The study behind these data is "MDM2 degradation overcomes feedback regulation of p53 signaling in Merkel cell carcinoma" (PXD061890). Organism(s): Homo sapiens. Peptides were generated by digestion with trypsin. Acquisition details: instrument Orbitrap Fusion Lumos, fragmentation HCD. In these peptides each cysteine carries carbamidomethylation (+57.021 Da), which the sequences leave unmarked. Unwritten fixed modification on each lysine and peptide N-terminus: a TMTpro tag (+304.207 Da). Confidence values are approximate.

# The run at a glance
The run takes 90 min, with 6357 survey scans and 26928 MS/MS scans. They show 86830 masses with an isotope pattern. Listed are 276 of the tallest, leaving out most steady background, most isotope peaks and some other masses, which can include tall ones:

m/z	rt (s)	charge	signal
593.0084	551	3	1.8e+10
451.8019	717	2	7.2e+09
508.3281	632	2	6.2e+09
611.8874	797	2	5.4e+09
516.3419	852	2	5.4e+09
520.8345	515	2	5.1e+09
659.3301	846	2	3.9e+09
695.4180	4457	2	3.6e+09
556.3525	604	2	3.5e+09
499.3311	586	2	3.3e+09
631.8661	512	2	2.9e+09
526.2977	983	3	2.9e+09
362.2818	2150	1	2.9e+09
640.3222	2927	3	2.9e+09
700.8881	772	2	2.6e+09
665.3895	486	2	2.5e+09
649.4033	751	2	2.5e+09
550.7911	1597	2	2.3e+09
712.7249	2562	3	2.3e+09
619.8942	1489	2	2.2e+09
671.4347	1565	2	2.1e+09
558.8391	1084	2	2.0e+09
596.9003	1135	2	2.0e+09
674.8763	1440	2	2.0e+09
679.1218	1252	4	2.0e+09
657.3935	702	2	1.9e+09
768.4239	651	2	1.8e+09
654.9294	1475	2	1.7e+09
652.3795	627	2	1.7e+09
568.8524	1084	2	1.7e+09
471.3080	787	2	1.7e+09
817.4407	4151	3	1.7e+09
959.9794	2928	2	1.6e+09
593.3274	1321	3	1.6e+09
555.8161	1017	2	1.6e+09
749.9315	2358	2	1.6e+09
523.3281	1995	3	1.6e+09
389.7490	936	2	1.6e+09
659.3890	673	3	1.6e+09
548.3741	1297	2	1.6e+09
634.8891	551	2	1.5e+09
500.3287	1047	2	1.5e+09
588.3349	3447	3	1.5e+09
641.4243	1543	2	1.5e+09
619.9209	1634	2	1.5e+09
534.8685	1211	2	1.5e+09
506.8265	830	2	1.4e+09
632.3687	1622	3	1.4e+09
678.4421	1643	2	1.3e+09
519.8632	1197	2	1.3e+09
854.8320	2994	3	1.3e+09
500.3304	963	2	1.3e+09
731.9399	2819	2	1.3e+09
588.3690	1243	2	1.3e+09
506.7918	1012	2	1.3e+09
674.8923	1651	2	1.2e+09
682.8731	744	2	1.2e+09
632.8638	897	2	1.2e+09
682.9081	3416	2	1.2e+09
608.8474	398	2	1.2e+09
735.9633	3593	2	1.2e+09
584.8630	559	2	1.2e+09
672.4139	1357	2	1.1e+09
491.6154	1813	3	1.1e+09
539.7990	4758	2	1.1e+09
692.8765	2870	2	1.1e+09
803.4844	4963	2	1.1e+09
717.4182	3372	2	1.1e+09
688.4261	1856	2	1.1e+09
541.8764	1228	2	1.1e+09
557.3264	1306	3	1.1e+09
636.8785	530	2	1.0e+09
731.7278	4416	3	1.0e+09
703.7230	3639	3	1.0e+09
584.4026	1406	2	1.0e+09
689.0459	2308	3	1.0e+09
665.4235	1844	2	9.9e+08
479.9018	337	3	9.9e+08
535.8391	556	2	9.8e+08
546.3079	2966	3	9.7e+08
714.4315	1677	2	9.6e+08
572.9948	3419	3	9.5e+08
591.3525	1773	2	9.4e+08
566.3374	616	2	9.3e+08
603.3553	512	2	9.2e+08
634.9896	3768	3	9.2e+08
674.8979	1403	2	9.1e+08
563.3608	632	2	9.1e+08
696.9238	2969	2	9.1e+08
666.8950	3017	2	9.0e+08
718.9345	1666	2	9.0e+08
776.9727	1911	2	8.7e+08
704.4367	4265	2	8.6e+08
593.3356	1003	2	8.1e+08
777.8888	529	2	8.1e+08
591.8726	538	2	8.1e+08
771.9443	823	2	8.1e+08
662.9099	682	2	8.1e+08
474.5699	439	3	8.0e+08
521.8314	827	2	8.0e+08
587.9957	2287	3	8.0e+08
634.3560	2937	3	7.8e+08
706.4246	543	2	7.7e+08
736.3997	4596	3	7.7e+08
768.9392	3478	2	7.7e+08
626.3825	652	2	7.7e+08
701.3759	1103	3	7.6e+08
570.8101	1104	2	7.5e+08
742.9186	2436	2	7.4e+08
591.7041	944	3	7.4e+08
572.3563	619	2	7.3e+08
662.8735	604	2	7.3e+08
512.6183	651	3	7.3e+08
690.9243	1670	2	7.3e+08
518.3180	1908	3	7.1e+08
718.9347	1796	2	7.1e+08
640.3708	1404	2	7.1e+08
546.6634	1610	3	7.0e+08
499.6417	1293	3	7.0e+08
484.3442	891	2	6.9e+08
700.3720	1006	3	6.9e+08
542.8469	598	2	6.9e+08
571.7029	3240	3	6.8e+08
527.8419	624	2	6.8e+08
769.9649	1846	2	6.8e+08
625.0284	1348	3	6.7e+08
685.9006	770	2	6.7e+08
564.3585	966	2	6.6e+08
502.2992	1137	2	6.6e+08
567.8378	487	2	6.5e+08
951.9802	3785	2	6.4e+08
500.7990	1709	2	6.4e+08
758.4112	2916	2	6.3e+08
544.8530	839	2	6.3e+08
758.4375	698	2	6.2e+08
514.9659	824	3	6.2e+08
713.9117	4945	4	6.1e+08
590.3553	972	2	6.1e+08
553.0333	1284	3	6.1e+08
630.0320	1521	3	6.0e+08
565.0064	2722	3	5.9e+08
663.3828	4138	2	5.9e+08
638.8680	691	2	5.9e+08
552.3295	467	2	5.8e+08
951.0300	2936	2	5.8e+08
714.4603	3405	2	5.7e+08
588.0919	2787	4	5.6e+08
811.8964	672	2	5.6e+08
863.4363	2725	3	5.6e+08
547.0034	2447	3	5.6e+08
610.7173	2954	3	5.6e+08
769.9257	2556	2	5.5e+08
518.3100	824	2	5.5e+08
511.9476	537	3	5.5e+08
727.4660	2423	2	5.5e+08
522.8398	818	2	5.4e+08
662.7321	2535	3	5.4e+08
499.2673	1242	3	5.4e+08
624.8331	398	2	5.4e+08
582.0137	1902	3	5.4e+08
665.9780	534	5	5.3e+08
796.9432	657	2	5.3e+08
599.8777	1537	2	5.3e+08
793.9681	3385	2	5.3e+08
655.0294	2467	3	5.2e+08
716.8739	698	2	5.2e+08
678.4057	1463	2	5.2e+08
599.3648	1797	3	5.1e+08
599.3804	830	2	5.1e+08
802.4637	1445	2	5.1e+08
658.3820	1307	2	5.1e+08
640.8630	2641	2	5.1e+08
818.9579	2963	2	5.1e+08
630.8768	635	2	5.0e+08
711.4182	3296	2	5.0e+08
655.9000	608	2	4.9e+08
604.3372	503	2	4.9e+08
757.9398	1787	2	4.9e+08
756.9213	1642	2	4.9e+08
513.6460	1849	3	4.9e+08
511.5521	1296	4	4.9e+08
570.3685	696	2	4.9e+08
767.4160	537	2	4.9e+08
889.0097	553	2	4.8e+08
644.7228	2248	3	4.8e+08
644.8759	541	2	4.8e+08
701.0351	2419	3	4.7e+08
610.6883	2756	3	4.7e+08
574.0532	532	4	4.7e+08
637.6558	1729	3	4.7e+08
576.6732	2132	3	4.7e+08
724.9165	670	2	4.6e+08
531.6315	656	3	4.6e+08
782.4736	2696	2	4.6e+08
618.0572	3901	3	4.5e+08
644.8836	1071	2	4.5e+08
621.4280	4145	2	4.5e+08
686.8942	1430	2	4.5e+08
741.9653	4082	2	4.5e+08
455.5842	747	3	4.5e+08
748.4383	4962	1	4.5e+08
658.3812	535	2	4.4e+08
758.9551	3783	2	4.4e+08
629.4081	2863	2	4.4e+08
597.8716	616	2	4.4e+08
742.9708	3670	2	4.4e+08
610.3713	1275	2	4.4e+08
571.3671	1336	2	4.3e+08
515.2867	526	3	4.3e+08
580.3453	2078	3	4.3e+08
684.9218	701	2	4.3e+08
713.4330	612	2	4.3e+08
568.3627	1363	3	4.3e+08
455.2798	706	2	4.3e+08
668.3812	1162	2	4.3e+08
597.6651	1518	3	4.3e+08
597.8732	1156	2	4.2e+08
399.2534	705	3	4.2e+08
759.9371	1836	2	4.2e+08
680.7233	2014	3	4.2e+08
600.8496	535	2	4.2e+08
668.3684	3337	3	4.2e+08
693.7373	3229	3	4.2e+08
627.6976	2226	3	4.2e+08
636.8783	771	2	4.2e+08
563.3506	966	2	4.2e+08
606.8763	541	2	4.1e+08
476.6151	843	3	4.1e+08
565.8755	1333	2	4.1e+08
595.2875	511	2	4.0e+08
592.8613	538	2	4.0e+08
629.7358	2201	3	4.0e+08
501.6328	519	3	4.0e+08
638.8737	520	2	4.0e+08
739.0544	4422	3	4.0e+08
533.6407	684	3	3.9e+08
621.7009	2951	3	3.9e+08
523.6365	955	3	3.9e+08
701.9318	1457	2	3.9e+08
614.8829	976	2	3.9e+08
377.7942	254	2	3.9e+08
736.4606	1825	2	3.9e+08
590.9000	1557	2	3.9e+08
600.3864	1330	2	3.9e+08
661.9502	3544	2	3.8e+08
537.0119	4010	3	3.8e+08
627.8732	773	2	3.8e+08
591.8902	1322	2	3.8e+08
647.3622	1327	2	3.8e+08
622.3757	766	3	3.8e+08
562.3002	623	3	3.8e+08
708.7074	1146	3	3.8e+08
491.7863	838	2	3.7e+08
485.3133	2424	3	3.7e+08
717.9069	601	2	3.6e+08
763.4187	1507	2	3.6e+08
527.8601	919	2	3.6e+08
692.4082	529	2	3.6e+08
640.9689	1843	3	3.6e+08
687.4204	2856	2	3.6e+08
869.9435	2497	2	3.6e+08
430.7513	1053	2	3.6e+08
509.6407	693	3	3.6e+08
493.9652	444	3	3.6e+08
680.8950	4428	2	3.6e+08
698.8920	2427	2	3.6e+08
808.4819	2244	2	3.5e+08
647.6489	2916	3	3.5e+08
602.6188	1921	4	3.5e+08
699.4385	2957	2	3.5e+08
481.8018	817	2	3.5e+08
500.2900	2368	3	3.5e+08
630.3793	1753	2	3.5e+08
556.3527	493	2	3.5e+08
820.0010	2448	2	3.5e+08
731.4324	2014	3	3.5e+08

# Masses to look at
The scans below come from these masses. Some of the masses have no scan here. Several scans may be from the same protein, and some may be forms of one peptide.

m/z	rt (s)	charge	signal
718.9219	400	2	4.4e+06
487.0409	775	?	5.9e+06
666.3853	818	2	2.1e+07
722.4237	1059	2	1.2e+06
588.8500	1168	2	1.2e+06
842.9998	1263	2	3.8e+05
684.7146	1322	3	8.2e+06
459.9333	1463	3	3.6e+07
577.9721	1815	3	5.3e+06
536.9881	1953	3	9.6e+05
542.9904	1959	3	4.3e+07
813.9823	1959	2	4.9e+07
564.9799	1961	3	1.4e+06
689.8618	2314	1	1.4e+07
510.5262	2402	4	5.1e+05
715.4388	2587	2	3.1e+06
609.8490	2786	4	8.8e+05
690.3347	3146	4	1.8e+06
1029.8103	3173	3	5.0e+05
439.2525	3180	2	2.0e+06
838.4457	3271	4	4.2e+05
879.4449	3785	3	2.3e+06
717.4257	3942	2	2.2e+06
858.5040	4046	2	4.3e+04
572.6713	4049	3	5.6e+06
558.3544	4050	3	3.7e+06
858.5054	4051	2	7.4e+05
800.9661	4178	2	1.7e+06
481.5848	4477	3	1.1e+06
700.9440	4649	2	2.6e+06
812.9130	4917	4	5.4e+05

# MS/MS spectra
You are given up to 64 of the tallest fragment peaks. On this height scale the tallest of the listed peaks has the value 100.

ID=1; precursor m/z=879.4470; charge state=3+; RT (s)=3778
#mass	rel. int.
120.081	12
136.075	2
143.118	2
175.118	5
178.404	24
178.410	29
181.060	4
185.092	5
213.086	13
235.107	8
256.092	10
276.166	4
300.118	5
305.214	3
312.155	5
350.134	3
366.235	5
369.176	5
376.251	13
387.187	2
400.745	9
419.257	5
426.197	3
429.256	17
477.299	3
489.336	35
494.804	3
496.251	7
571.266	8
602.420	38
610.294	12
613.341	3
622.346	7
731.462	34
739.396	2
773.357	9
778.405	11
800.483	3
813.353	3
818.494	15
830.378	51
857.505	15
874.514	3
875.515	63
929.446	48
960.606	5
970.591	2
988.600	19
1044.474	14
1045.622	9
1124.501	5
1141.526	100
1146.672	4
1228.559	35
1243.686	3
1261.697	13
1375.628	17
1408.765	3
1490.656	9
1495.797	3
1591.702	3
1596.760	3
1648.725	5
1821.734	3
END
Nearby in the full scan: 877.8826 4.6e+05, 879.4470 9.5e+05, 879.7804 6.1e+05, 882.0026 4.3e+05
Top candidate: ALIESGLGTDFSPDVGYNGYTR
ID confidence: confident
Other candidates: none close
Protein: Presequence protease, mitochondrial (PITRM1, Q5JRX3)
Fragment matches: 175.118: y1, 276.166: y2, 496.251: y4, 610.294: y5, 773.357: y6, 387.187: y6^2, 830.378: y7, 929.446: y8, 1044.474: y9, 1141.526: y10, 571.266: y10^2, 1228.559: y11, 1375.628: y12, 1490.656: y13, 1591.702: y14, 1648.725: y15, 376.251: b1, 489.336: b2, 602.420: b3, 731.462: b4, 818.494: b5, 875.515: b6, 988.600: b7, 1045.622: b8, 1146.672: b9, 1261.697: b10, 1408.765: b11, 1495.797: b12, 813.353: y7-NH3, 1124.501: y10-NH3, 800.483: b5-H2O, 857.505: b6-H2O, 970.591: b7-H2O, 1243.686: b10-H2O, 960.606: a7, 185.092: int. SP, 213.086: int. PD, 235.107: int. FS, 300.118: int. SPD, 312.155: int. PDV, 350.134: int. DFS, 369.176: int. PDVG, 120.081: imm(F), 136.075: imm(Y), 305.214: whole tag

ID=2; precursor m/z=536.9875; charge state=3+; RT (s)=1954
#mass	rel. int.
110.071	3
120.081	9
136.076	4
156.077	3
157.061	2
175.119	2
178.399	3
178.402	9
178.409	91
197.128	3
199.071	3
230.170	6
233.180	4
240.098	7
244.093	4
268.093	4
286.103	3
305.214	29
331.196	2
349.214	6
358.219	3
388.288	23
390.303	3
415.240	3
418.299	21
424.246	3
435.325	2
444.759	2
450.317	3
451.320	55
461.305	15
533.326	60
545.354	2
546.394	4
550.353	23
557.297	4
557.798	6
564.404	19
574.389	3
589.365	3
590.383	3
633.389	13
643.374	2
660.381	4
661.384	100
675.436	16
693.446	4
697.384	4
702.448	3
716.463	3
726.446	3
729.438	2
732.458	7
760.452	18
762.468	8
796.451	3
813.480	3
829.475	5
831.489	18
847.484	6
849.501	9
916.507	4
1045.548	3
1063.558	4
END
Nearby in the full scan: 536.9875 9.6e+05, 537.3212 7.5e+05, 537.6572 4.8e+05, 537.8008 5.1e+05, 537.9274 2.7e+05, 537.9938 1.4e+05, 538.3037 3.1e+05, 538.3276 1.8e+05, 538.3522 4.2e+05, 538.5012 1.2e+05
Top candidate: LDQVSS[-18.0106]EIK
ID confidence: probable
Other candidates: none close
Protein: Very-long-chain 3-oxoacyl-CoA reductase (HSD17B12, Q53GQ0)
Fragment matches: 451.320: y1, 564.404: y2, 693.446: y3, 762.468: y4, 849.501: y5, 418.299: b1, 533.326: b2, 661.384: b3, 760.452: b4, 847.484: b5, 916.507: b6, 1045.548: b7, 546.394: y2-H2O, 675.436: y3-H2O, 831.489: y5-H2O, 643.374: b3-H2O, 829.475: b5-H2O, 390.303: a1, 633.389: a3, 732.458: a4, 157.061: int. SS[-18.0106], 199.071: int. S[-18.0106]E, 244.093: int. DQ, 268.093: int. SS[-18.0106]E-H2O, 286.103: int. SS[-18.0106]E, 305.214: whole tag

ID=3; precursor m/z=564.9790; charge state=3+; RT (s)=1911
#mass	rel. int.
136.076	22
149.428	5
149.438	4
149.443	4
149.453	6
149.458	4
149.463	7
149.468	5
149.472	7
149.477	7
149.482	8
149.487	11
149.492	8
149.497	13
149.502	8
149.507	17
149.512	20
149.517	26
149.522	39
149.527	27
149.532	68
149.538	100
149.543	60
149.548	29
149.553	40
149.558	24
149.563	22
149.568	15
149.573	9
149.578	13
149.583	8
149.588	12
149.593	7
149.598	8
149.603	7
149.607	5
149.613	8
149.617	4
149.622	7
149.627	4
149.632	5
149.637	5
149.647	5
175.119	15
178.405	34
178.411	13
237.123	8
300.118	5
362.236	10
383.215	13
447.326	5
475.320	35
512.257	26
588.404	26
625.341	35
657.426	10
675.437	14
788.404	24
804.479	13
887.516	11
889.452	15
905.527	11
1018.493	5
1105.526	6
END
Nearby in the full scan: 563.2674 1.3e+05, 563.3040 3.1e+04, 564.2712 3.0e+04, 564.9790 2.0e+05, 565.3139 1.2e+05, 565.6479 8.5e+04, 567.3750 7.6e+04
Top candidate: GLLSETYLEAHR
ID confidence: confident
Other candidates: none close
Protein: DNA replication licensing factor MCM7 (MCM7, P33993)
Fragment matches: 175.119: y1, 383.215: y3, 512.257: y4, 625.341: y5, 788.404: y6, 889.452: y7, 1018.493: y8, 1105.526: y9, 362.236: b1, 475.320: b2, 588.404: b3, 675.437: b4, 804.479: b5, 905.527: b6, 657.426: b4-H2O, 887.516: b6-H2O, 447.326: a2, 136.076: imm(Y)

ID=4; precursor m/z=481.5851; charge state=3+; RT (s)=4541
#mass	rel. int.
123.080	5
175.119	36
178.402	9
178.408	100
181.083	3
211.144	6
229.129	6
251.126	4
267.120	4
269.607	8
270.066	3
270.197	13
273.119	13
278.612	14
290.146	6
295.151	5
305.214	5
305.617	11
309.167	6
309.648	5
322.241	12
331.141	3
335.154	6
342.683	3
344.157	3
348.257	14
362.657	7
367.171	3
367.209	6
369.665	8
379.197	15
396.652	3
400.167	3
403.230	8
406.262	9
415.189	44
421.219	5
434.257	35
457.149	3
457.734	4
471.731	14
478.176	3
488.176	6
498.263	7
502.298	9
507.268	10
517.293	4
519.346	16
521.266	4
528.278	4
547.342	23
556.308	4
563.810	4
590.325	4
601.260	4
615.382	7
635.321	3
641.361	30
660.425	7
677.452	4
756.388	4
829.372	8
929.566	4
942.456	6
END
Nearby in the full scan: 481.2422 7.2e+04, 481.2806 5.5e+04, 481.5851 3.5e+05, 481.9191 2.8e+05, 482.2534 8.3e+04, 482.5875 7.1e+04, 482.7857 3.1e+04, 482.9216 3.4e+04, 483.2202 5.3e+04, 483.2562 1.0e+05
Top candidate: not identified

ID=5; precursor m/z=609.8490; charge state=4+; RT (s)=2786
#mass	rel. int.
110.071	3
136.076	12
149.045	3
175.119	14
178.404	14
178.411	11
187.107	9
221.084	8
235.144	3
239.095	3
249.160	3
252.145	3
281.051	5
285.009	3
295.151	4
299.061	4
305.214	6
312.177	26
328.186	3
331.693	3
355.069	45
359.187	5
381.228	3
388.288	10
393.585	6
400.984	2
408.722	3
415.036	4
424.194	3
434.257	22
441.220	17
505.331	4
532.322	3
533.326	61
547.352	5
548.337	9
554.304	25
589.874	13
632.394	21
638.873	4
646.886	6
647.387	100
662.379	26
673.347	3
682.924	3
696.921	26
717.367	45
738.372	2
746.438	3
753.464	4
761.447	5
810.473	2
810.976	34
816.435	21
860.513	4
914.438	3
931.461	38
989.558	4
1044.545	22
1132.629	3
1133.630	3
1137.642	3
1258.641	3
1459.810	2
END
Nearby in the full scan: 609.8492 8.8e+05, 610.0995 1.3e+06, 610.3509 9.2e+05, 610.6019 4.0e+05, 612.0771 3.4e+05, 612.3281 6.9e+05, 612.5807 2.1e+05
Top candidate: EVVNKDVLDVYIEHR
ID confidence: confident
Other candidates: none close
Protein: DNA replication licensing factor MCM7 (MCM7, P33993)
Fragment matches: 175.119: y1, 312.177: y2, 441.220: y3, 554.304: y4, 717.367: y5, 359.187: y5^2, 816.435: y6, 408.722: y6^2, 931.461: y7, 1044.545: y8, 1258.641: y10, 434.257: b1, 533.326: b2, 632.394: b3, 746.438: b4, 589.874: b5^2, 647.387: b6^2, 696.921: b7^2, 753.464: b8^2, 810.976: b9^2, 860.513: b10^2, 295.151: y2-NH3, 424.194: y3-NH3, 914.438: y7-NH3, 638.873: b6-NH3^2, 505.331: a2, 328.186: int. DVL, 547.352: int. NK, 548.337: int. KD, 662.379: int. NKD, 761.447: int. VNKD, 110.071: imm(H), 136.076: imm(Y), 305.214: whole tag

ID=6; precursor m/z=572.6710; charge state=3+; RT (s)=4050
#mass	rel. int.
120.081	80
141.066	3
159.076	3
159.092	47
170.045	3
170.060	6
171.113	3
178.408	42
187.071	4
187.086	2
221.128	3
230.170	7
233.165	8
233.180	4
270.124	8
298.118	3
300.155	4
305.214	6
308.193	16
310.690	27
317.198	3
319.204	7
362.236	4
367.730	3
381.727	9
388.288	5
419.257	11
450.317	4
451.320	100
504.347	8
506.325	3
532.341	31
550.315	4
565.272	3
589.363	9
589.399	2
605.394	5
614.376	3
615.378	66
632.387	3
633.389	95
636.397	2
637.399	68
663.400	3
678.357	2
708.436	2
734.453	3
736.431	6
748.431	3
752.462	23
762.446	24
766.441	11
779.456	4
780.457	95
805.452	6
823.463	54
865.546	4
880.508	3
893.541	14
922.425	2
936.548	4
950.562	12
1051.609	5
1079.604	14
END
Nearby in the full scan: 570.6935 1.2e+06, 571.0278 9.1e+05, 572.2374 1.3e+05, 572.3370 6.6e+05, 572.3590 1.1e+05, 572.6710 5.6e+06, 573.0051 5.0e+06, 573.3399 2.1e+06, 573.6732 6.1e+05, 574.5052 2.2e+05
Top candidate: GGLTFIGEWK
ID confidence: confident
Other candidates: none close
Protein: Mannosyl-oligosaccharide 1,2-alpha-mannosidase IB (MAN1A2, O60476)
Fragment matches: 451.320: y1, 637.399: y2, 319.204: y2^2, 766.441: y3, 823.463: y4, 936.548: y5, 362.236: b1, 419.257: b2, 532.341: b3, 633.389: b4, 780.457: b5, 893.541: b6, 950.562: b7, 1079.604: b8, 310.690: y2-NH3^2, 748.431: y3-H2O, 805.452: y4-H2O, 615.378: b4-H2O, 762.446: b5-H2O, 504.347: a3, 605.394: a4, 752.462: a5, 865.546: a6, 1051.609: a8, 159.076: int. GE-CO, 171.113: int. GL, 187.071: int. GE, 300.155: int. IGE, 120.081: imm(F), 159.092: imm(W), 305.214: whole tag

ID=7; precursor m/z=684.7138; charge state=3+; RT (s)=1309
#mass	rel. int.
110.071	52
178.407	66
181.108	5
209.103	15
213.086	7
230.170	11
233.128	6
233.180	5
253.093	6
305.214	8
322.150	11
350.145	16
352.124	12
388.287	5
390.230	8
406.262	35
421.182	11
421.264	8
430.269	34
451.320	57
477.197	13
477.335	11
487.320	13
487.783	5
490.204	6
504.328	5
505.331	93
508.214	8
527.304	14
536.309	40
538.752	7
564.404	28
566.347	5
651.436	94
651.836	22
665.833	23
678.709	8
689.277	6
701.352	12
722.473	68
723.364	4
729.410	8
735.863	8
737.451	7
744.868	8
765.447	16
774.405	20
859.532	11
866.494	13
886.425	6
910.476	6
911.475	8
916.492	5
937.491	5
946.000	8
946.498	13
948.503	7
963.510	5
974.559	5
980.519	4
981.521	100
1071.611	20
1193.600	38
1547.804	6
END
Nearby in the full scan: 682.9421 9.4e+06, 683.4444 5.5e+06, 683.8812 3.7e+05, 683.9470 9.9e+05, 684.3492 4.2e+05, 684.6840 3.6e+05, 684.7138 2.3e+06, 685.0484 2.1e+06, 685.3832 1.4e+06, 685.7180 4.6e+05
Top candidate: TVPYTDPDHASLK
ID confidence: confident
Other candidates: none close
Protein: Presequence protease, mitochondrial (PITRM1, Q5JRX3)
Fragment matches: 451.320: y1, 564.404: y2, 651.436: y3, 722.473: y4, 859.532: y5, 430.269: y5^2, 974.559: y6, 487.783: y6^2, 1071.611: y7, 536.309: y7^2, 1547.804: y11, 774.405: y11^2, 406.262: b1, 505.331: b2, 765.447: b4, 866.494: b5, 981.521: b6, 1193.600: b8, 665.833: b9^2, 701.352: b10^2, 744.868: b11^2, 421.264: y5-H2O^2, 527.304: y7-H2O^2, 487.320: b2-H2O, 963.510: b6-H2O, 735.863: b11-H2O^2, 477.335: a2, 737.451: a4, 678.709: parent-H2O^3, 181.108: int. HA-CO, 209.103: int. HA, 213.086: int. DP, 253.093: int. DH, 350.145: int. PDH, 421.182: int. PDHA, 477.197: int. PYTD, 508.214: int. PDHAS, 689.277: int. PYTDPD, 110.071: imm(H), 305.214: whole tag

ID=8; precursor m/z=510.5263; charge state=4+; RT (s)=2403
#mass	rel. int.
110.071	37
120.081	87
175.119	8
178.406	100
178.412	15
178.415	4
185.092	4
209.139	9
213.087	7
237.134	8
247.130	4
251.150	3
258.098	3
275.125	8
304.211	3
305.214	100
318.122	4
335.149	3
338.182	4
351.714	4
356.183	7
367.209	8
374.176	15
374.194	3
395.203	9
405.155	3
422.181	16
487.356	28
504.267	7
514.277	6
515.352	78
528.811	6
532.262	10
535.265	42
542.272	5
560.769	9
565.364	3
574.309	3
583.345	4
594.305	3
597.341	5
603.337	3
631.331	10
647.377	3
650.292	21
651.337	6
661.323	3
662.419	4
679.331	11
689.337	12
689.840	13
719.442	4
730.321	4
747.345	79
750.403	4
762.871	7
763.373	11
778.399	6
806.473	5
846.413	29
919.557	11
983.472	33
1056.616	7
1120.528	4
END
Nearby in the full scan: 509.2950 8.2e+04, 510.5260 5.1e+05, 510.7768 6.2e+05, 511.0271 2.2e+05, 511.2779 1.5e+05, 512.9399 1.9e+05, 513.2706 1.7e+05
Top candidate: PIFGSLHHVPDLSCR
ID confidence: confident
Other candidates: none close
Protein: Serine/threonine-protein kinase Nek9 (NEK9, Q8TD19)
Fragment matches: 175.119: y1, 335.149: y2, 422.181: y3, 535.265: y4, 650.292: y5, 747.345: y6, 374.176: y6^2, 846.413: y7, 983.472: y8, 1120.528: y9, 560.769: y9^2, 689.337: y12^2, 762.871: y13^2, 515.352: b2, 662.419: b3, 719.442: b4, 806.473: b5, 919.557: b6, 1056.616: b7, 528.811: b7^2, 597.341: b8^2, 318.122: y2-NH3, 405.155: y3-NH3, 730.321: y6-NH3, 487.356: a2, 185.092: int. PD-CO, 209.139: int. HV-CO, 213.087: int. PD, 237.134: int. HV, 247.130: int. HH-CO, 251.150: int. LH, 275.125: int. HH, 338.182: int. SLH, 374.194: int. HHV, 395.203: int. GSLH, 110.071: imm(H), 120.081: imm(F), 305.214: whole tag, 689.840: y12^2+i, 763.373: y13^2+i

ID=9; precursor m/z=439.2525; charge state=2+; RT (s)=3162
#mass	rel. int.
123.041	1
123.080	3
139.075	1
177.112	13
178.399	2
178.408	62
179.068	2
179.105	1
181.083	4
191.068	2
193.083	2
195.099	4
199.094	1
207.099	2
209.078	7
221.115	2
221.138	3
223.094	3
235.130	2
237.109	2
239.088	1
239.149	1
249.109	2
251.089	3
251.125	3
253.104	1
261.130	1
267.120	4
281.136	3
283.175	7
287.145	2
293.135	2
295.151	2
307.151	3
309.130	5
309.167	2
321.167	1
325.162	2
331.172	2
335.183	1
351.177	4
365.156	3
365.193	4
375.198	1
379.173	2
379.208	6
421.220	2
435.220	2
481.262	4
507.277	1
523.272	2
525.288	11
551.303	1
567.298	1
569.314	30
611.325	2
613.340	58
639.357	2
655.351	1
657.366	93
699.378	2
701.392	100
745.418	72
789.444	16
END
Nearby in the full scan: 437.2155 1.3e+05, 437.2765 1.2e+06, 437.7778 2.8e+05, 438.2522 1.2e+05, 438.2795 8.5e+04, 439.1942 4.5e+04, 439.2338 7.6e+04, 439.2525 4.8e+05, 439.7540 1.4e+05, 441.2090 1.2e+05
Top candidate: not identified

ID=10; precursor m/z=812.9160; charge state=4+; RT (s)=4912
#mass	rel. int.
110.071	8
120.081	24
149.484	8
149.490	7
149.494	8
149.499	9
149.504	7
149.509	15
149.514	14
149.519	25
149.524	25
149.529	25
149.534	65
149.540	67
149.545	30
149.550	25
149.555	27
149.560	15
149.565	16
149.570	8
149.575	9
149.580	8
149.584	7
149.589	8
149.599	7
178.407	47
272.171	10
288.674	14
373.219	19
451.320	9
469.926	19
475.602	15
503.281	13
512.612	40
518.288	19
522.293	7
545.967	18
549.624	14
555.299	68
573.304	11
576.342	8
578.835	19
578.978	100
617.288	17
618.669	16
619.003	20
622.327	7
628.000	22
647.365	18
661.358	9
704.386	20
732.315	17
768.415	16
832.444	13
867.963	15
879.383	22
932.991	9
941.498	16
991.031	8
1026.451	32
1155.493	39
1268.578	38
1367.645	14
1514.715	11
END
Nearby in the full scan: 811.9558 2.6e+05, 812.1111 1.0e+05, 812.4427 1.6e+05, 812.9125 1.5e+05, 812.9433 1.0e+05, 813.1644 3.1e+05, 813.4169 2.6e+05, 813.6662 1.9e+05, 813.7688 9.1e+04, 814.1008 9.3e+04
Top candidate: RDPQELLHNQQAFVIEFFDEDTPR
ID confidence: confident
Other candidates: none close
Protein: Centrosomal protein of 170 kDa protein B (CEP170B, Q9Y4F5)
Fragment matches: 272.171: y2, 373.219: y3, 617.288: y5, 732.315: y6, 879.383: y7, 1026.451: y8, 1155.493: y9, 1268.578: y10, 1367.645: y11, 1514.715: y12, 576.342: b2, 288.674: b2^2, 522.293: b6^2, 578.835: b7^2, 647.365: b8^2, 704.386: b9^2, 469.926: b9^3, 768.415: b10^2, 512.612: b10^3, 832.444: b11^2, 555.299: b11^3, 867.963: b12^2, 578.978: b12^3, 941.498: b13^2, 628.000: b13^3, 991.031: b14^2, 932.991: b13-NH3^2, 110.071: imm(H), 120.081: imm(F)

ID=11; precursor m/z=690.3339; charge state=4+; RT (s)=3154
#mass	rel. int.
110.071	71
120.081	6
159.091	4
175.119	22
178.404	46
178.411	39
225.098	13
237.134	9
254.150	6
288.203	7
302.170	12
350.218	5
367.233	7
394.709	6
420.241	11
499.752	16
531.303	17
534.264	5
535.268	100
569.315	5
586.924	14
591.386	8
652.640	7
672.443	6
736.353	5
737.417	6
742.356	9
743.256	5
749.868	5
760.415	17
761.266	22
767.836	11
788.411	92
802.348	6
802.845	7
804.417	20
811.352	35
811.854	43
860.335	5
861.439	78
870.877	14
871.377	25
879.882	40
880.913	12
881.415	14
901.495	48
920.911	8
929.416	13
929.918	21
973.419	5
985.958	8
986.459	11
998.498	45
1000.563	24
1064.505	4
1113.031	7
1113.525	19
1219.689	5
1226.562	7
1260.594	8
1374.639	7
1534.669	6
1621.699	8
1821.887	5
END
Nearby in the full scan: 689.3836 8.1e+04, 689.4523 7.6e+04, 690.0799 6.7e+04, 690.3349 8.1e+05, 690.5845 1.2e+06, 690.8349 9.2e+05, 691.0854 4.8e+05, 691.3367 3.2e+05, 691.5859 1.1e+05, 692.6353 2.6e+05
Top candidate: DDPGVLVHSCNFDHGLCGWIR
ID confidence: confident
Other candidates: none close
Protein: Nephronectin (NPNT, Q6UXI9)
Fragment matches: 175.119: y1, 288.203: y2, 531.303: y4, 804.417: y6, 861.439: y7, 998.498: y8, 499.752: y8^2, 1113.525: y9, 1260.594: y10, 1374.639: y11, 1534.669: y12, 767.836: y12^2, 1621.699: y13, 811.352: y13^2, 879.882: y14^2, 586.924: y14^3, 929.416: y15^2, 985.958: y16^2, 420.241: b1, 535.268: b2, 788.411: b5, 901.495: b6, 1000.563: b7, 569.315: b8^2, 749.868: b11^2, 880.913: b13^2, 802.348: y13-H2O^2, 802.845: y13-NH3^2, 870.877: y14-H2O^2, 871.377: y14-NH3^2, 920.911: y15-NH3^2, 760.415: a5, 225.098: int. HS, 237.134: int. VH, 254.150: int. PGV, 350.218: int. LVH, 367.233: int. PGVL, 110.071: imm(H), 120.081: imm(F), 159.091: imm(W), 811.854: y13^2+i, 881.415: b13^2+i, 929.918: y15^2+i, 986.459: y16^2+i

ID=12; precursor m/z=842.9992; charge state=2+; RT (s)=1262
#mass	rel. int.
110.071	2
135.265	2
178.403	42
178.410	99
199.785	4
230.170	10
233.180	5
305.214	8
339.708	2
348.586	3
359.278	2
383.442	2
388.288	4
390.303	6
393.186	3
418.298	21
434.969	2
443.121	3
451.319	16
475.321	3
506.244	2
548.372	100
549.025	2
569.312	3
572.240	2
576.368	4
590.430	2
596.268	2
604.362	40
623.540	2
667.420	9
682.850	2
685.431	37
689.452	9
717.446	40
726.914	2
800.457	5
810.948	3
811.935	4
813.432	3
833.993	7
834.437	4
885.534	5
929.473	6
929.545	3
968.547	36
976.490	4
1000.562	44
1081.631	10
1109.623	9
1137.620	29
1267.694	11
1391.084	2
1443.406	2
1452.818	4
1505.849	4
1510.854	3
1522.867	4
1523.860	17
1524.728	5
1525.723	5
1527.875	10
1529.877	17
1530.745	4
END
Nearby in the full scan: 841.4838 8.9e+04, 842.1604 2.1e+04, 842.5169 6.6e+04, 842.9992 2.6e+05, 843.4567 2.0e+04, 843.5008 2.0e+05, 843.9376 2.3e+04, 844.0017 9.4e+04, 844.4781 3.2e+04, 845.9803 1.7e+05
Top candidate: LGELPADHPK
ID confidence: confident
Other candidates: none close
Protein: Serine/threonine-protein kinase N1 (PKN1, Q16512)
Fragment matches: 451.319: y1, 548.372: y2, 685.431: y3, 800.457: y4, 968.547: y6, 1081.631: y7, 1267.694: y9, 418.298: b1, 475.321: b2, 604.362: b3, 717.446: b4, 885.534: b6, 1000.562: b7, 1137.620: b8, 569.312: b8^2, 667.420: y3-H2O, 390.303: a1, 576.368: a3, 689.452: a4, 1109.623: a8, 833.993: parent-H2O^2, 110.071: imm(H), 305.214: whole tag

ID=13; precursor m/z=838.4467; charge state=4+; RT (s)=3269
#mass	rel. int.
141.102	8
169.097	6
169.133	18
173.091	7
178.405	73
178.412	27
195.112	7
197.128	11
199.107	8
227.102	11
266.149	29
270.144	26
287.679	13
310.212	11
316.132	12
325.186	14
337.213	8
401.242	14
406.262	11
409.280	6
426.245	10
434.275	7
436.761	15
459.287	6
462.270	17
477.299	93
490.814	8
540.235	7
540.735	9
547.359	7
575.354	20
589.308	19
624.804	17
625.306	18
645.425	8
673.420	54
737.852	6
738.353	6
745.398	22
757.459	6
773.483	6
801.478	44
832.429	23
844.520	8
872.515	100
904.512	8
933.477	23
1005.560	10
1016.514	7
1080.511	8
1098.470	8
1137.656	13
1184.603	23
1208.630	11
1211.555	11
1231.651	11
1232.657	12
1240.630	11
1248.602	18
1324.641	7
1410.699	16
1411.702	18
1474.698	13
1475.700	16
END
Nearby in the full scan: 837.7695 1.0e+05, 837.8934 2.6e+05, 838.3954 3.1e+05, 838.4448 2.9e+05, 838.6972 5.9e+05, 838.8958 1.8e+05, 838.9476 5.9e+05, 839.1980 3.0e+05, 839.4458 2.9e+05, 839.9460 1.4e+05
Top candidate: TAPVQAPPAPVIVTETPEPAM[+15.9949]TSGVYRPPG
ID confidence: confident
Other candidates: none close
Protein: Protein CDV3 homolog (CDV3, Q9UKY7)
Fragment matches: 173.091: y2, 270.144: y3, 426.245: y4, 589.308: y5, 745.398: y7, 832.429: y8, 933.477: y9, 1080.511: y10, 1248.602: y12, 624.804: y12^2, 1474.698: y14, 737.852: y14^2, 406.262: b1, 477.299: b2, 673.420: b4, 801.478: b5, 872.515: b6, 1137.656: b9, 1016.514: y10-CH4SO, 1184.603: y12-CH4SO, 1410.699: y14-CH4SO, 459.287: b2-H2O, 645.425: a4, 773.483: a5, 844.520: a6, 141.102: int. AP-CO, 169.097: int. AP, 169.133: int. PV-CO, 195.112: int. PP, 197.128: int. PV, 199.107: int. TP, 227.102: int. PE, 266.149: int. APP, 310.212: int. PVI, 316.132: int. PAM[+15.9949], 325.186: int. PVQ, 409.280: int. PVIV, 462.270: int. PPAPV, 575.354: int. PPAPVI, 625.306: y12^2+i, 738.353: y14^2+i, 1411.702: y14-CH4SO+i, 1475.700: y14+i

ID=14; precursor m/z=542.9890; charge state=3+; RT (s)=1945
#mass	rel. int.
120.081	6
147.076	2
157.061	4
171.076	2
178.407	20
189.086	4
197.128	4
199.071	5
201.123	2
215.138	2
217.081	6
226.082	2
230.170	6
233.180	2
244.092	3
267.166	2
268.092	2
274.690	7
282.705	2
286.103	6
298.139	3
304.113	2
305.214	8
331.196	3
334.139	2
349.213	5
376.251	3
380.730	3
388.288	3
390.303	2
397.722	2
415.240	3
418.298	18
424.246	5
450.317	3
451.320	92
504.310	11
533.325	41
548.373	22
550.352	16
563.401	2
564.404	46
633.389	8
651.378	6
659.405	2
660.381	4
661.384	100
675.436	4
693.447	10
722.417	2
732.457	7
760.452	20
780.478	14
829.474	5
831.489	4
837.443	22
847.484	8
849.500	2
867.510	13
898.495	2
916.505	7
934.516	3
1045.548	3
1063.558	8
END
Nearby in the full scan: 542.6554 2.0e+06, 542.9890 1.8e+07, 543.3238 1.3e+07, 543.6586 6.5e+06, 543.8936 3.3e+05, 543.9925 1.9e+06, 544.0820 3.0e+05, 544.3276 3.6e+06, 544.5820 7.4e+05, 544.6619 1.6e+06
Relative to scan 2, the neutral mass is about 18.00 Da heavier. Recurring here: scan 2's b1, b2, b3, b4, b5, y1, y2 and y3. Moved by the same mass: that scan's b6 to 934.516, b7 to 1063.558, y4 to 780.478, y5 to 867.510.
Top candidate: LDQVSSEIK
ID confidence: confident
Other candidates: none close
Protein: Very-long-chain 3-oxoacyl-CoA reductase (HSD17B12, Q53GQ0)
Fragment matches: 451.320: y1, 564.404: y2, 282.705: y2^2, 693.447: y3, 780.478: y4, 867.510: y5, 418.298: b1, 533.325: b2, 661.384: b3, 760.452: b4, 847.484: b5, 934.516: b6, 1063.558: b7, 675.436: y3-H2O, 849.500: y5-H2O, 829.474: b5-H2O, 916.505: b6-H2O, 1045.548: b7-H2O, 390.303: a1, 633.389: a3, 732.457: a4, 189.086: int. SE-CO, 199.071: int. SE-H2O, 217.081: int. SE, 244.092: int. DQ, 286.103: int. SSE-H2O, 304.113: int. SSE, 305.214: whole tag

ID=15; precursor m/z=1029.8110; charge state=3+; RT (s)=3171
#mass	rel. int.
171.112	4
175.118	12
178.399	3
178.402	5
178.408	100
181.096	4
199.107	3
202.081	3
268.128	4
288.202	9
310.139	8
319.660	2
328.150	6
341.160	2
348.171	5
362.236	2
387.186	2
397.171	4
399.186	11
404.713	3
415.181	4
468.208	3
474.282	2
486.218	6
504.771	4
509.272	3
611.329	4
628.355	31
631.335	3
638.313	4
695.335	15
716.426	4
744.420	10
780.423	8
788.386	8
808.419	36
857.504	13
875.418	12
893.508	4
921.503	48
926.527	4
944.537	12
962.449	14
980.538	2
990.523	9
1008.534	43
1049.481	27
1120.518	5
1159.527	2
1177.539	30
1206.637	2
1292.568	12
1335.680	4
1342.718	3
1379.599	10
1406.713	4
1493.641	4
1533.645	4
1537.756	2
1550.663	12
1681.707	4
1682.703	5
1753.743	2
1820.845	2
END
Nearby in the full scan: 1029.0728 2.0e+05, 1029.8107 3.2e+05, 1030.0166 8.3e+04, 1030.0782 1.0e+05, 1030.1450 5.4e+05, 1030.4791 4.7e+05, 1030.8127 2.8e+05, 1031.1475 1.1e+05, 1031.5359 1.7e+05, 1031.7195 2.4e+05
Top candidate: GM[+15.9949]EGLISPTEAMGNSN[+0.9840]GASSSCPGWLR
ID confidence: confident
Other candidates: none close
Protein: Serine/threonine-protein kinase Nek9 (NEK9, Q8TD19)
Fragment matches: 175.118: y1, 288.202: y2, 474.282: y3, 628.355: y5, 788.386: y6, 875.418: y7, 962.449: y8, 1049.481: y9, 1120.518: y10, 1177.539: y11, 1292.568: y12, 1379.599: y13, 1493.641: y14, 1550.663: y15, 1681.707: y16, 362.236: b1, 509.272: b2, 638.313: b3, 695.335: b4, 808.419: b5, 921.503: b6, 1008.534: b7, 1206.637: b9, 1335.680: b10, 1406.713: b11, 1537.756: b12, 611.329: y5-NH3, 1159.527: y11-H2O, 1533.645: y15-NH3, 631.335: b4-CH4SO, 744.420: b5-CH4SO, 857.504: b6-CH4SO, 944.537: b7-CH4SO, 990.523: b7-H2O, 1342.718: b11-CH4SO, 780.423: a5, 893.508: a6, 980.538: a7, 171.112: int. GL, 181.096: int. PT-H2O, 199.107: int. PT, 202.081: int. NS, 310.139: int. PTE-H2O, 328.150: int. PTE, 341.160: int. PGW, 399.186: int. PTEA, 415.181: int. SPTE, 1682.703: y16+i

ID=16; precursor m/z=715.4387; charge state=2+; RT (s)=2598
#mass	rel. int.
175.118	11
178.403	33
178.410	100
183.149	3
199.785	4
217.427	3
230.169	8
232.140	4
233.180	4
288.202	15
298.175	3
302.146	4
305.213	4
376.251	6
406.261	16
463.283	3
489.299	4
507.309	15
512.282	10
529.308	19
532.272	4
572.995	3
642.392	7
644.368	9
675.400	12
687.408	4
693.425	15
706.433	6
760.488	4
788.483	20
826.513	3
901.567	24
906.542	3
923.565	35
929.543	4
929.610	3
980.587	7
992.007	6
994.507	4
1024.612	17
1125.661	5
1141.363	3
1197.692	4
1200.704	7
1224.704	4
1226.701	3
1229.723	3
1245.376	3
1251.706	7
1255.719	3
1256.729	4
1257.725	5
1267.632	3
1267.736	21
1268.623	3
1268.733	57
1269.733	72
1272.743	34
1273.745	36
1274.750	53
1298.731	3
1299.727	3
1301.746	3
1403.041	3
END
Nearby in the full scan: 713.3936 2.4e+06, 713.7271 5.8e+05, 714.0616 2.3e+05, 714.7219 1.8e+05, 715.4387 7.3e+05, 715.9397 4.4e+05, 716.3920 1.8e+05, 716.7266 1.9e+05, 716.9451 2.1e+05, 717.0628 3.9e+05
Top candidate: TTPALLPLSGR
ID confidence: confident
Other candidates: none close
Protein: Mannosyl-oligosaccharide 1,2-alpha-mannosidase IB (MAN1A2, O60476)
Fragment matches: 175.118: y1, 232.140: y2, 529.308: y5, 642.392: y6, 826.513: y8, 923.565: y9, 1024.612: y10, 406.261: b1, 507.309: b2, 675.400: b4, 788.483: b5, 901.567: b6, 302.146: y3-NH3, 512.282: y5-NH3, 906.542: y9-NH3, 489.299: b2-H2O, 760.488: a5, 706.433: parent-H2O^2, 298.175: int. PLS, 305.213: whole tag

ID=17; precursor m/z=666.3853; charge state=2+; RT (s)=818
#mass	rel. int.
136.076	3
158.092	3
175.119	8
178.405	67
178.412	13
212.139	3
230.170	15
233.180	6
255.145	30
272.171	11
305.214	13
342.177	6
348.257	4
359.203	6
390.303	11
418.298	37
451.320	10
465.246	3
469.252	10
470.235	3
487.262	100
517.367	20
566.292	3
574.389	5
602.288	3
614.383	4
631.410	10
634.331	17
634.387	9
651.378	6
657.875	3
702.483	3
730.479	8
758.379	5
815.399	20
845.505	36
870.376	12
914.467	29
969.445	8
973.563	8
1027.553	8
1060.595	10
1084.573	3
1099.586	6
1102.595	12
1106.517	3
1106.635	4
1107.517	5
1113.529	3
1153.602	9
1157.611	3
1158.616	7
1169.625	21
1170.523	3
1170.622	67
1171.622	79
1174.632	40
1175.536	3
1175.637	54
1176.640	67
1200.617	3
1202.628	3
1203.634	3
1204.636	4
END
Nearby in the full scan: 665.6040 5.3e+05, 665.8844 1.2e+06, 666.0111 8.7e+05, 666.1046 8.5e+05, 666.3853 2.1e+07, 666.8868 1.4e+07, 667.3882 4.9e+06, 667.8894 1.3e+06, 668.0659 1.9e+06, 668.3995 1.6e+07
Top candidate: LVGGVDQSPR
ID confidence: confident
Other candidates: none close
Protein: DNA replication licensing factor MCM7 (MCM7, P33993)
Fragment matches: 175.119: y1, 272.171: y2, 359.203: y3, 487.262: y4, 602.288: y5, 758.379: y7, 815.399: y8, 914.467: y9, 418.298: b1, 517.367: b2, 574.389: b3, 631.410: b4, 730.479: b5, 845.505: b6, 973.563: b7, 1060.595: b8, 158.092: y1-NH3, 255.145: y2-NH3, 342.177: y3-NH3, 469.252: y4-H2O, 470.235: y4-NH3, 390.303: a1, 702.483: a5, 657.875: parent-NH3^2, 305.214: whole tag

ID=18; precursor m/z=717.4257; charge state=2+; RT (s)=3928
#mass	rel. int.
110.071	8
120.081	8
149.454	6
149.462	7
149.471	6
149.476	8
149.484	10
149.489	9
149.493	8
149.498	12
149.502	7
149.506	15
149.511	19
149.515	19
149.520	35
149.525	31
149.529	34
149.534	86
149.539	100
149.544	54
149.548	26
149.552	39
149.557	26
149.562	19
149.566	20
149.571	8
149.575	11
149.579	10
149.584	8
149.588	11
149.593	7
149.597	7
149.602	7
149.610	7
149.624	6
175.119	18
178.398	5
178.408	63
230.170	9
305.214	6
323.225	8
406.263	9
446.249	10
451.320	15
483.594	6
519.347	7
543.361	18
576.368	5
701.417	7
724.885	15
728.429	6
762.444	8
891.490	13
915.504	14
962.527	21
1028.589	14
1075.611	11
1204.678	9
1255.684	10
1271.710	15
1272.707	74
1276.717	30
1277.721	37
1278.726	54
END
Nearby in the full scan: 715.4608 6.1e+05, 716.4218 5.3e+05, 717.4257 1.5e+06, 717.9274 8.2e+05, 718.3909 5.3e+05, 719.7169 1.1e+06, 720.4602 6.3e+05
Top candidate: TLGWEALLAR
ID confidence: probable
Other candidates: none close
Protein: Serine/threonine-protein kinase N1 (PKN1, Q16512)
Fragment matches: 175.119: y1, 543.361: y5, 915.504: y8, 1028.589: y9, 406.263: b1, 519.347: b2, 576.368: b3, 762.444: b4, 891.490: b5, 962.527: b6, 1075.611: b7, 305.214: whole tag

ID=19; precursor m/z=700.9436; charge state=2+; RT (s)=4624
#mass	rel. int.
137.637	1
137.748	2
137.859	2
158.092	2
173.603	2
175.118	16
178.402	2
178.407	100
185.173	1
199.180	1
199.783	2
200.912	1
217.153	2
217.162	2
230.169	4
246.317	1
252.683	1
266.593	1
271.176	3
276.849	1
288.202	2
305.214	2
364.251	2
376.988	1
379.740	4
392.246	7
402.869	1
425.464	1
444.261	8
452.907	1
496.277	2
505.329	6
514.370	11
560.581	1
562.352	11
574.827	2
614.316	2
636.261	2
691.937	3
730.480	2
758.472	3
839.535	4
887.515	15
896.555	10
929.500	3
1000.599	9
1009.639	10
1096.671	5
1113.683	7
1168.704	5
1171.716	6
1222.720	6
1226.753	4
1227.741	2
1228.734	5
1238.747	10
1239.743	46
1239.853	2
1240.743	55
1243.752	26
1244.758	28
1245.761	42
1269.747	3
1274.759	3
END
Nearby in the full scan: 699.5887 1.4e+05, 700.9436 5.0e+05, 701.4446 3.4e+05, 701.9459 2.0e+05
Top candidate: SLGPVELLLR
ID confidence: confident
Other candidates: none close
Protein: Serine/threonine-protein kinase N1 (PKN1, Q16512)
Fragment matches: 175.118: y1, 288.202: y2, 514.370: y4, 839.535: y7, 896.555: y8, 1009.639: y9, 392.246: b1, 505.329: b2, 562.352: b3, 758.472: b5, 887.515: b6, 1000.599: b7, 1113.683: b8, 158.092: y1-NH3, 271.176: y2-NH3, 364.251: a1, 730.480: a5, 691.937: parent-H2O^2, 305.214: whole tag

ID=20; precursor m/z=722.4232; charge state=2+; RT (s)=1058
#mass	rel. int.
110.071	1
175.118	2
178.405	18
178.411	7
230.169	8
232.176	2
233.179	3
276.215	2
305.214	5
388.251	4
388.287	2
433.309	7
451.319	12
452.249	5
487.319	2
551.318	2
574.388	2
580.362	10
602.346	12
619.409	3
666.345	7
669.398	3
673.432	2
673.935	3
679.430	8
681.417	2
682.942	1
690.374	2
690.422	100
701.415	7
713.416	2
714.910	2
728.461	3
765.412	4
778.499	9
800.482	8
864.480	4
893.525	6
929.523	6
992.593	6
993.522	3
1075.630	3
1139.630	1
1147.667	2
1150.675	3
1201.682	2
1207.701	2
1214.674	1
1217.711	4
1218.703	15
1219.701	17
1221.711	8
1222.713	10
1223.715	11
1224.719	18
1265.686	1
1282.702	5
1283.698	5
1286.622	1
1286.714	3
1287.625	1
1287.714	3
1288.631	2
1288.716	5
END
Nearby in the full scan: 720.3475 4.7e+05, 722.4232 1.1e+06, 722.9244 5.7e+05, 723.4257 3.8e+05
Top candidate: M[+15.9949]VDVVEK
ID confidence: confident
Other candidates: none close
Protein: DNA replication licensing factor MCM7 (MCM7, P33993)
Fragment matches: 451.319: y1, 580.362: y2, 679.430: y3, 778.499: y4, 893.525: y5, 992.593: y6, 452.249: b1, 551.318: b2, 666.345: b3, 765.412: b4, 864.480: b5, 993.522: b6, 433.309: y1-H2O, 487.319: b2-CH4SO, 602.346: b3-CH4SO, 701.415: b4-CH4SO, 800.482: b5-CH4SO, 929.523: b6-CH4SO, 690.422: parent-CH4SO^2, 713.416: parent-H2O^2, 305.214: whole tag

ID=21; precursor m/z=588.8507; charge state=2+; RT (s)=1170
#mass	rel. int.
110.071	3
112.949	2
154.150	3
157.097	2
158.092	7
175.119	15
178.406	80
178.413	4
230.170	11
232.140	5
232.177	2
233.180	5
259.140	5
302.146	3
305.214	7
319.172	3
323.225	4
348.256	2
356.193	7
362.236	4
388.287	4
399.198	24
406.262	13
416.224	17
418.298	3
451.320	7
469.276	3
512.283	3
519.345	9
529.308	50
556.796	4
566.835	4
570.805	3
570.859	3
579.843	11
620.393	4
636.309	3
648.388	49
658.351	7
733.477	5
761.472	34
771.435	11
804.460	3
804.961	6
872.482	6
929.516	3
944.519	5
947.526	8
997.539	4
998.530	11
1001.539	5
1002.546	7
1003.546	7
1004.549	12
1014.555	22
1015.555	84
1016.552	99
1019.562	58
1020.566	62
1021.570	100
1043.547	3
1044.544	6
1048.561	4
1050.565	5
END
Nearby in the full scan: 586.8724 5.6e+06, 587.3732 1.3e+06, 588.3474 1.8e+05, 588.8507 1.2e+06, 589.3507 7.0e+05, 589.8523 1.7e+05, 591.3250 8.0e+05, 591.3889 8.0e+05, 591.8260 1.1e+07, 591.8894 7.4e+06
Top candidate: TIELPSGR
ID confidence: confident
Other candidates: none close
Protein: Zinc finger protein 185 (ZNF185, O15231)
Fragment matches: 175.119: y1, 232.140: y2, 319.172: y3, 416.224: y4, 529.308: y5, 658.351: y6, 771.435: y7, 406.262: b1, 519.345: b2, 648.388: b3, 761.472: b4, 158.092: y1-NH3, 302.146: y3-NH3, 399.198: y4-NH3, 512.283: y5-NH3, 620.393: a3, 733.477: a4, 579.843: parent-H2O^2, 305.214: whole tag

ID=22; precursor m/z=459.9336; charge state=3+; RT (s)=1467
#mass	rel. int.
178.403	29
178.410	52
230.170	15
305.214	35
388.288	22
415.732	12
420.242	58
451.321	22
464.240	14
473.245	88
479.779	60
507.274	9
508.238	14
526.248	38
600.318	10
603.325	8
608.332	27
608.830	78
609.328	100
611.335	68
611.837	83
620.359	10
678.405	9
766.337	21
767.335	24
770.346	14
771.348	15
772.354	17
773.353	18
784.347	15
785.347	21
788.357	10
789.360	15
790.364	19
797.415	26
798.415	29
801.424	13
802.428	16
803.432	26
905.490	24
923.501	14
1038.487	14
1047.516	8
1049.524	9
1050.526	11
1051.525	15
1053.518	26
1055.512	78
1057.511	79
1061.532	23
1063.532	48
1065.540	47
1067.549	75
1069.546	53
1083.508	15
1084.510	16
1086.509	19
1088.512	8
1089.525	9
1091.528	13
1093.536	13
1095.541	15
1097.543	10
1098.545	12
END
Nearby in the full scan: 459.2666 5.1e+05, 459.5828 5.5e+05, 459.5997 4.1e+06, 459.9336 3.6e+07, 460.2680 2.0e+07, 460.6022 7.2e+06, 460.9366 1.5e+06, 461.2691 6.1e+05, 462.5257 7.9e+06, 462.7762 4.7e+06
Top candidate: unidentified

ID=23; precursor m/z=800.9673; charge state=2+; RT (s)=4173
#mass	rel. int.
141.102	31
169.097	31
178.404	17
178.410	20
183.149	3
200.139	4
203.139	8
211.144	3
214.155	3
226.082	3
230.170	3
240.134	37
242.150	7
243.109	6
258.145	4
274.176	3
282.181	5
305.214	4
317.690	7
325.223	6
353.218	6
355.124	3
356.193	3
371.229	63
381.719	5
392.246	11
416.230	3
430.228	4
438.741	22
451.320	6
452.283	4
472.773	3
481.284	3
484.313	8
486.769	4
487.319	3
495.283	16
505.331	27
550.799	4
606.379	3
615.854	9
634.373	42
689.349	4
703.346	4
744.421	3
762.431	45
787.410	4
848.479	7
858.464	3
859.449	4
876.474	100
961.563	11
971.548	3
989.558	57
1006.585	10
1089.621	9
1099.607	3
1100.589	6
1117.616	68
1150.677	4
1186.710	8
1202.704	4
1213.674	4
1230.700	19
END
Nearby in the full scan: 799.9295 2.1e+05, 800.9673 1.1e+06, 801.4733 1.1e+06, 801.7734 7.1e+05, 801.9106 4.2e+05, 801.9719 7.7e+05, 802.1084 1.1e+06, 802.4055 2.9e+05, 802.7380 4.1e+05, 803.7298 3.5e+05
Top candidate: SLEQNIQLPAAL
ID confidence: confident
Other candidates: none close
Protein: DNA replication licensing factor MCM7 (MCM7, P33993)
Fragment matches: 203.139: y2, 274.176: y3, 371.229: y4, 484.313: y5, 392.246: b1, 505.331: b2, 634.373: b3, 762.431: b4, 876.474: b5, 989.558: b6, 1117.616: b7, 1230.700: b8, 353.218: y4-H2O, 487.319: b2-H2O, 744.421: b4-H2O, 858.464: b5-H2O, 859.449: b5-NH3, 971.548: b6-H2O, 1099.607: b7-H2O, 1100.589: b7-NH3, 1213.674: b8-NH3, 606.379: a3, 848.479: a5, 961.563: a6, 1089.621: a7, 1202.704: a8, 141.102: int. PA-CO, 169.097: int. PA, 183.149: int. LP-CO, 211.144: int. LP, 214.155: int. IQ-CO, 240.134: int. PAA, 242.150: int. IQ, 243.109: int. QN, 282.181: int. LPA, 356.193: int. QNI, 452.283: int. IQLP, 305.214: whole tag

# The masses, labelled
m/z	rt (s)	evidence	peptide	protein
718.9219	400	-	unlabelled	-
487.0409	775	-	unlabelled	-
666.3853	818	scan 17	LVGGVDQSPR	MCM7
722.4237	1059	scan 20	M[+15.9949]VDVVEK	MCM7
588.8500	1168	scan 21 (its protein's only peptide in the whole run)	TIELPSGR	ZNF185 (rests on one peptide)
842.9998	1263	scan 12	LGELPADHPK	PKN1
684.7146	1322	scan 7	TVPYTDPDHASLK	PITRM1
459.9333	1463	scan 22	unlabelled	-
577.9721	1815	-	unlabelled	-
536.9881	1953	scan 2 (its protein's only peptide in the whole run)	LDQVSS[-18.0106]EIK	HSD17B12 (rests on one peptide)
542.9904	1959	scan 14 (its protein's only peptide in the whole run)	LDQVSSEIK	HSD17B12 (rests on one peptide)
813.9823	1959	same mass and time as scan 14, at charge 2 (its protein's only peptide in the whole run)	LDQVSSEIK	HSD17B12 (rests on one peptide)
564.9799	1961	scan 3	GLLSETYLEAHR	MCM7
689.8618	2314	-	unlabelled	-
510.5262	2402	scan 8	PIFGSLHHVPDLSCR	NEK9
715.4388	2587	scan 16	TTPALLPLSGR	MAN1A2
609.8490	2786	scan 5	EVVNKDVLDVYIEHR	MCM7
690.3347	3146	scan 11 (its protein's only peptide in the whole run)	DDPGVLVHSCNFDHGLCGWIR	NPNT (rests on one peptide)
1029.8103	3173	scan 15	GM[+15.9949]EGLISPTEAMGNSN[+0.9840]GASSSCPGWLR	NEK9
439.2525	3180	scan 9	unlabelled	-
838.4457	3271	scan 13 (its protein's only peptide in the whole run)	TAPVQAPPAPVIVTETPEPAM[+15.9949]TSGVYRPPG	CDV3 (rests on one peptide)
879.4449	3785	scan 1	ALIESGLGTDFSPDVGYNGYTR	PITRM1
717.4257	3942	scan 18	TLGWEALLAR	PKN1
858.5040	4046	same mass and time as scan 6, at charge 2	GGLTFIGEWK	MAN1A2
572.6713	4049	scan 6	GGLTFIGEWK	MAN1A2
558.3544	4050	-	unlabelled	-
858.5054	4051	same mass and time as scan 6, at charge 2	GGLTFIGEWK	MAN1A2
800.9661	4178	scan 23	SLEQNIQLPAAL	MCM7
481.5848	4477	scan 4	unlabelled	-
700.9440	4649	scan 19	SLGPVELLLR	PKN1
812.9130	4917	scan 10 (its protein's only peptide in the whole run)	RDPQELLHNQQAFVIEFFDEDTPR	CEP170B (rests on one peptide)

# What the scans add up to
- Scans 1 and 7: 2 peptides of Presequence protease, mitochondrial (PITRM1, Q5JRX3). These scans cover residues 364-385 and 872-884 of its 1037 residues.
- Scans 3, 5, 17, 20 and 23: 5 peptides of DNA replication licensing factor MCM7 (MCM7, P33993). These scans cover residues 92-106, 291-302, 358-367, 500-511 and 621-627 of its 719 residues.
- Scans 6 and 16: 2 peptides of Mannosyl-oligosaccharide 1,2-alpha-mannosidase IB (MAN1A2, O60476). These scans cover residues 2-12 and 440-449 of its 641 residues.
- Scans 8 and 15: 2 peptides of Serine/threonine-protein kinase Nek9 (NEK9, Q8TD19). These scans cover residues 702-716 and 787-813 of its 979 residues.
- Scans 12, 18 and 19: 3 peptides of Serine/threonine-protein kinase N1 (PKN1, Q16512). These scans cover residues 69-78, 275-284 and 876-885 of its 942 residues.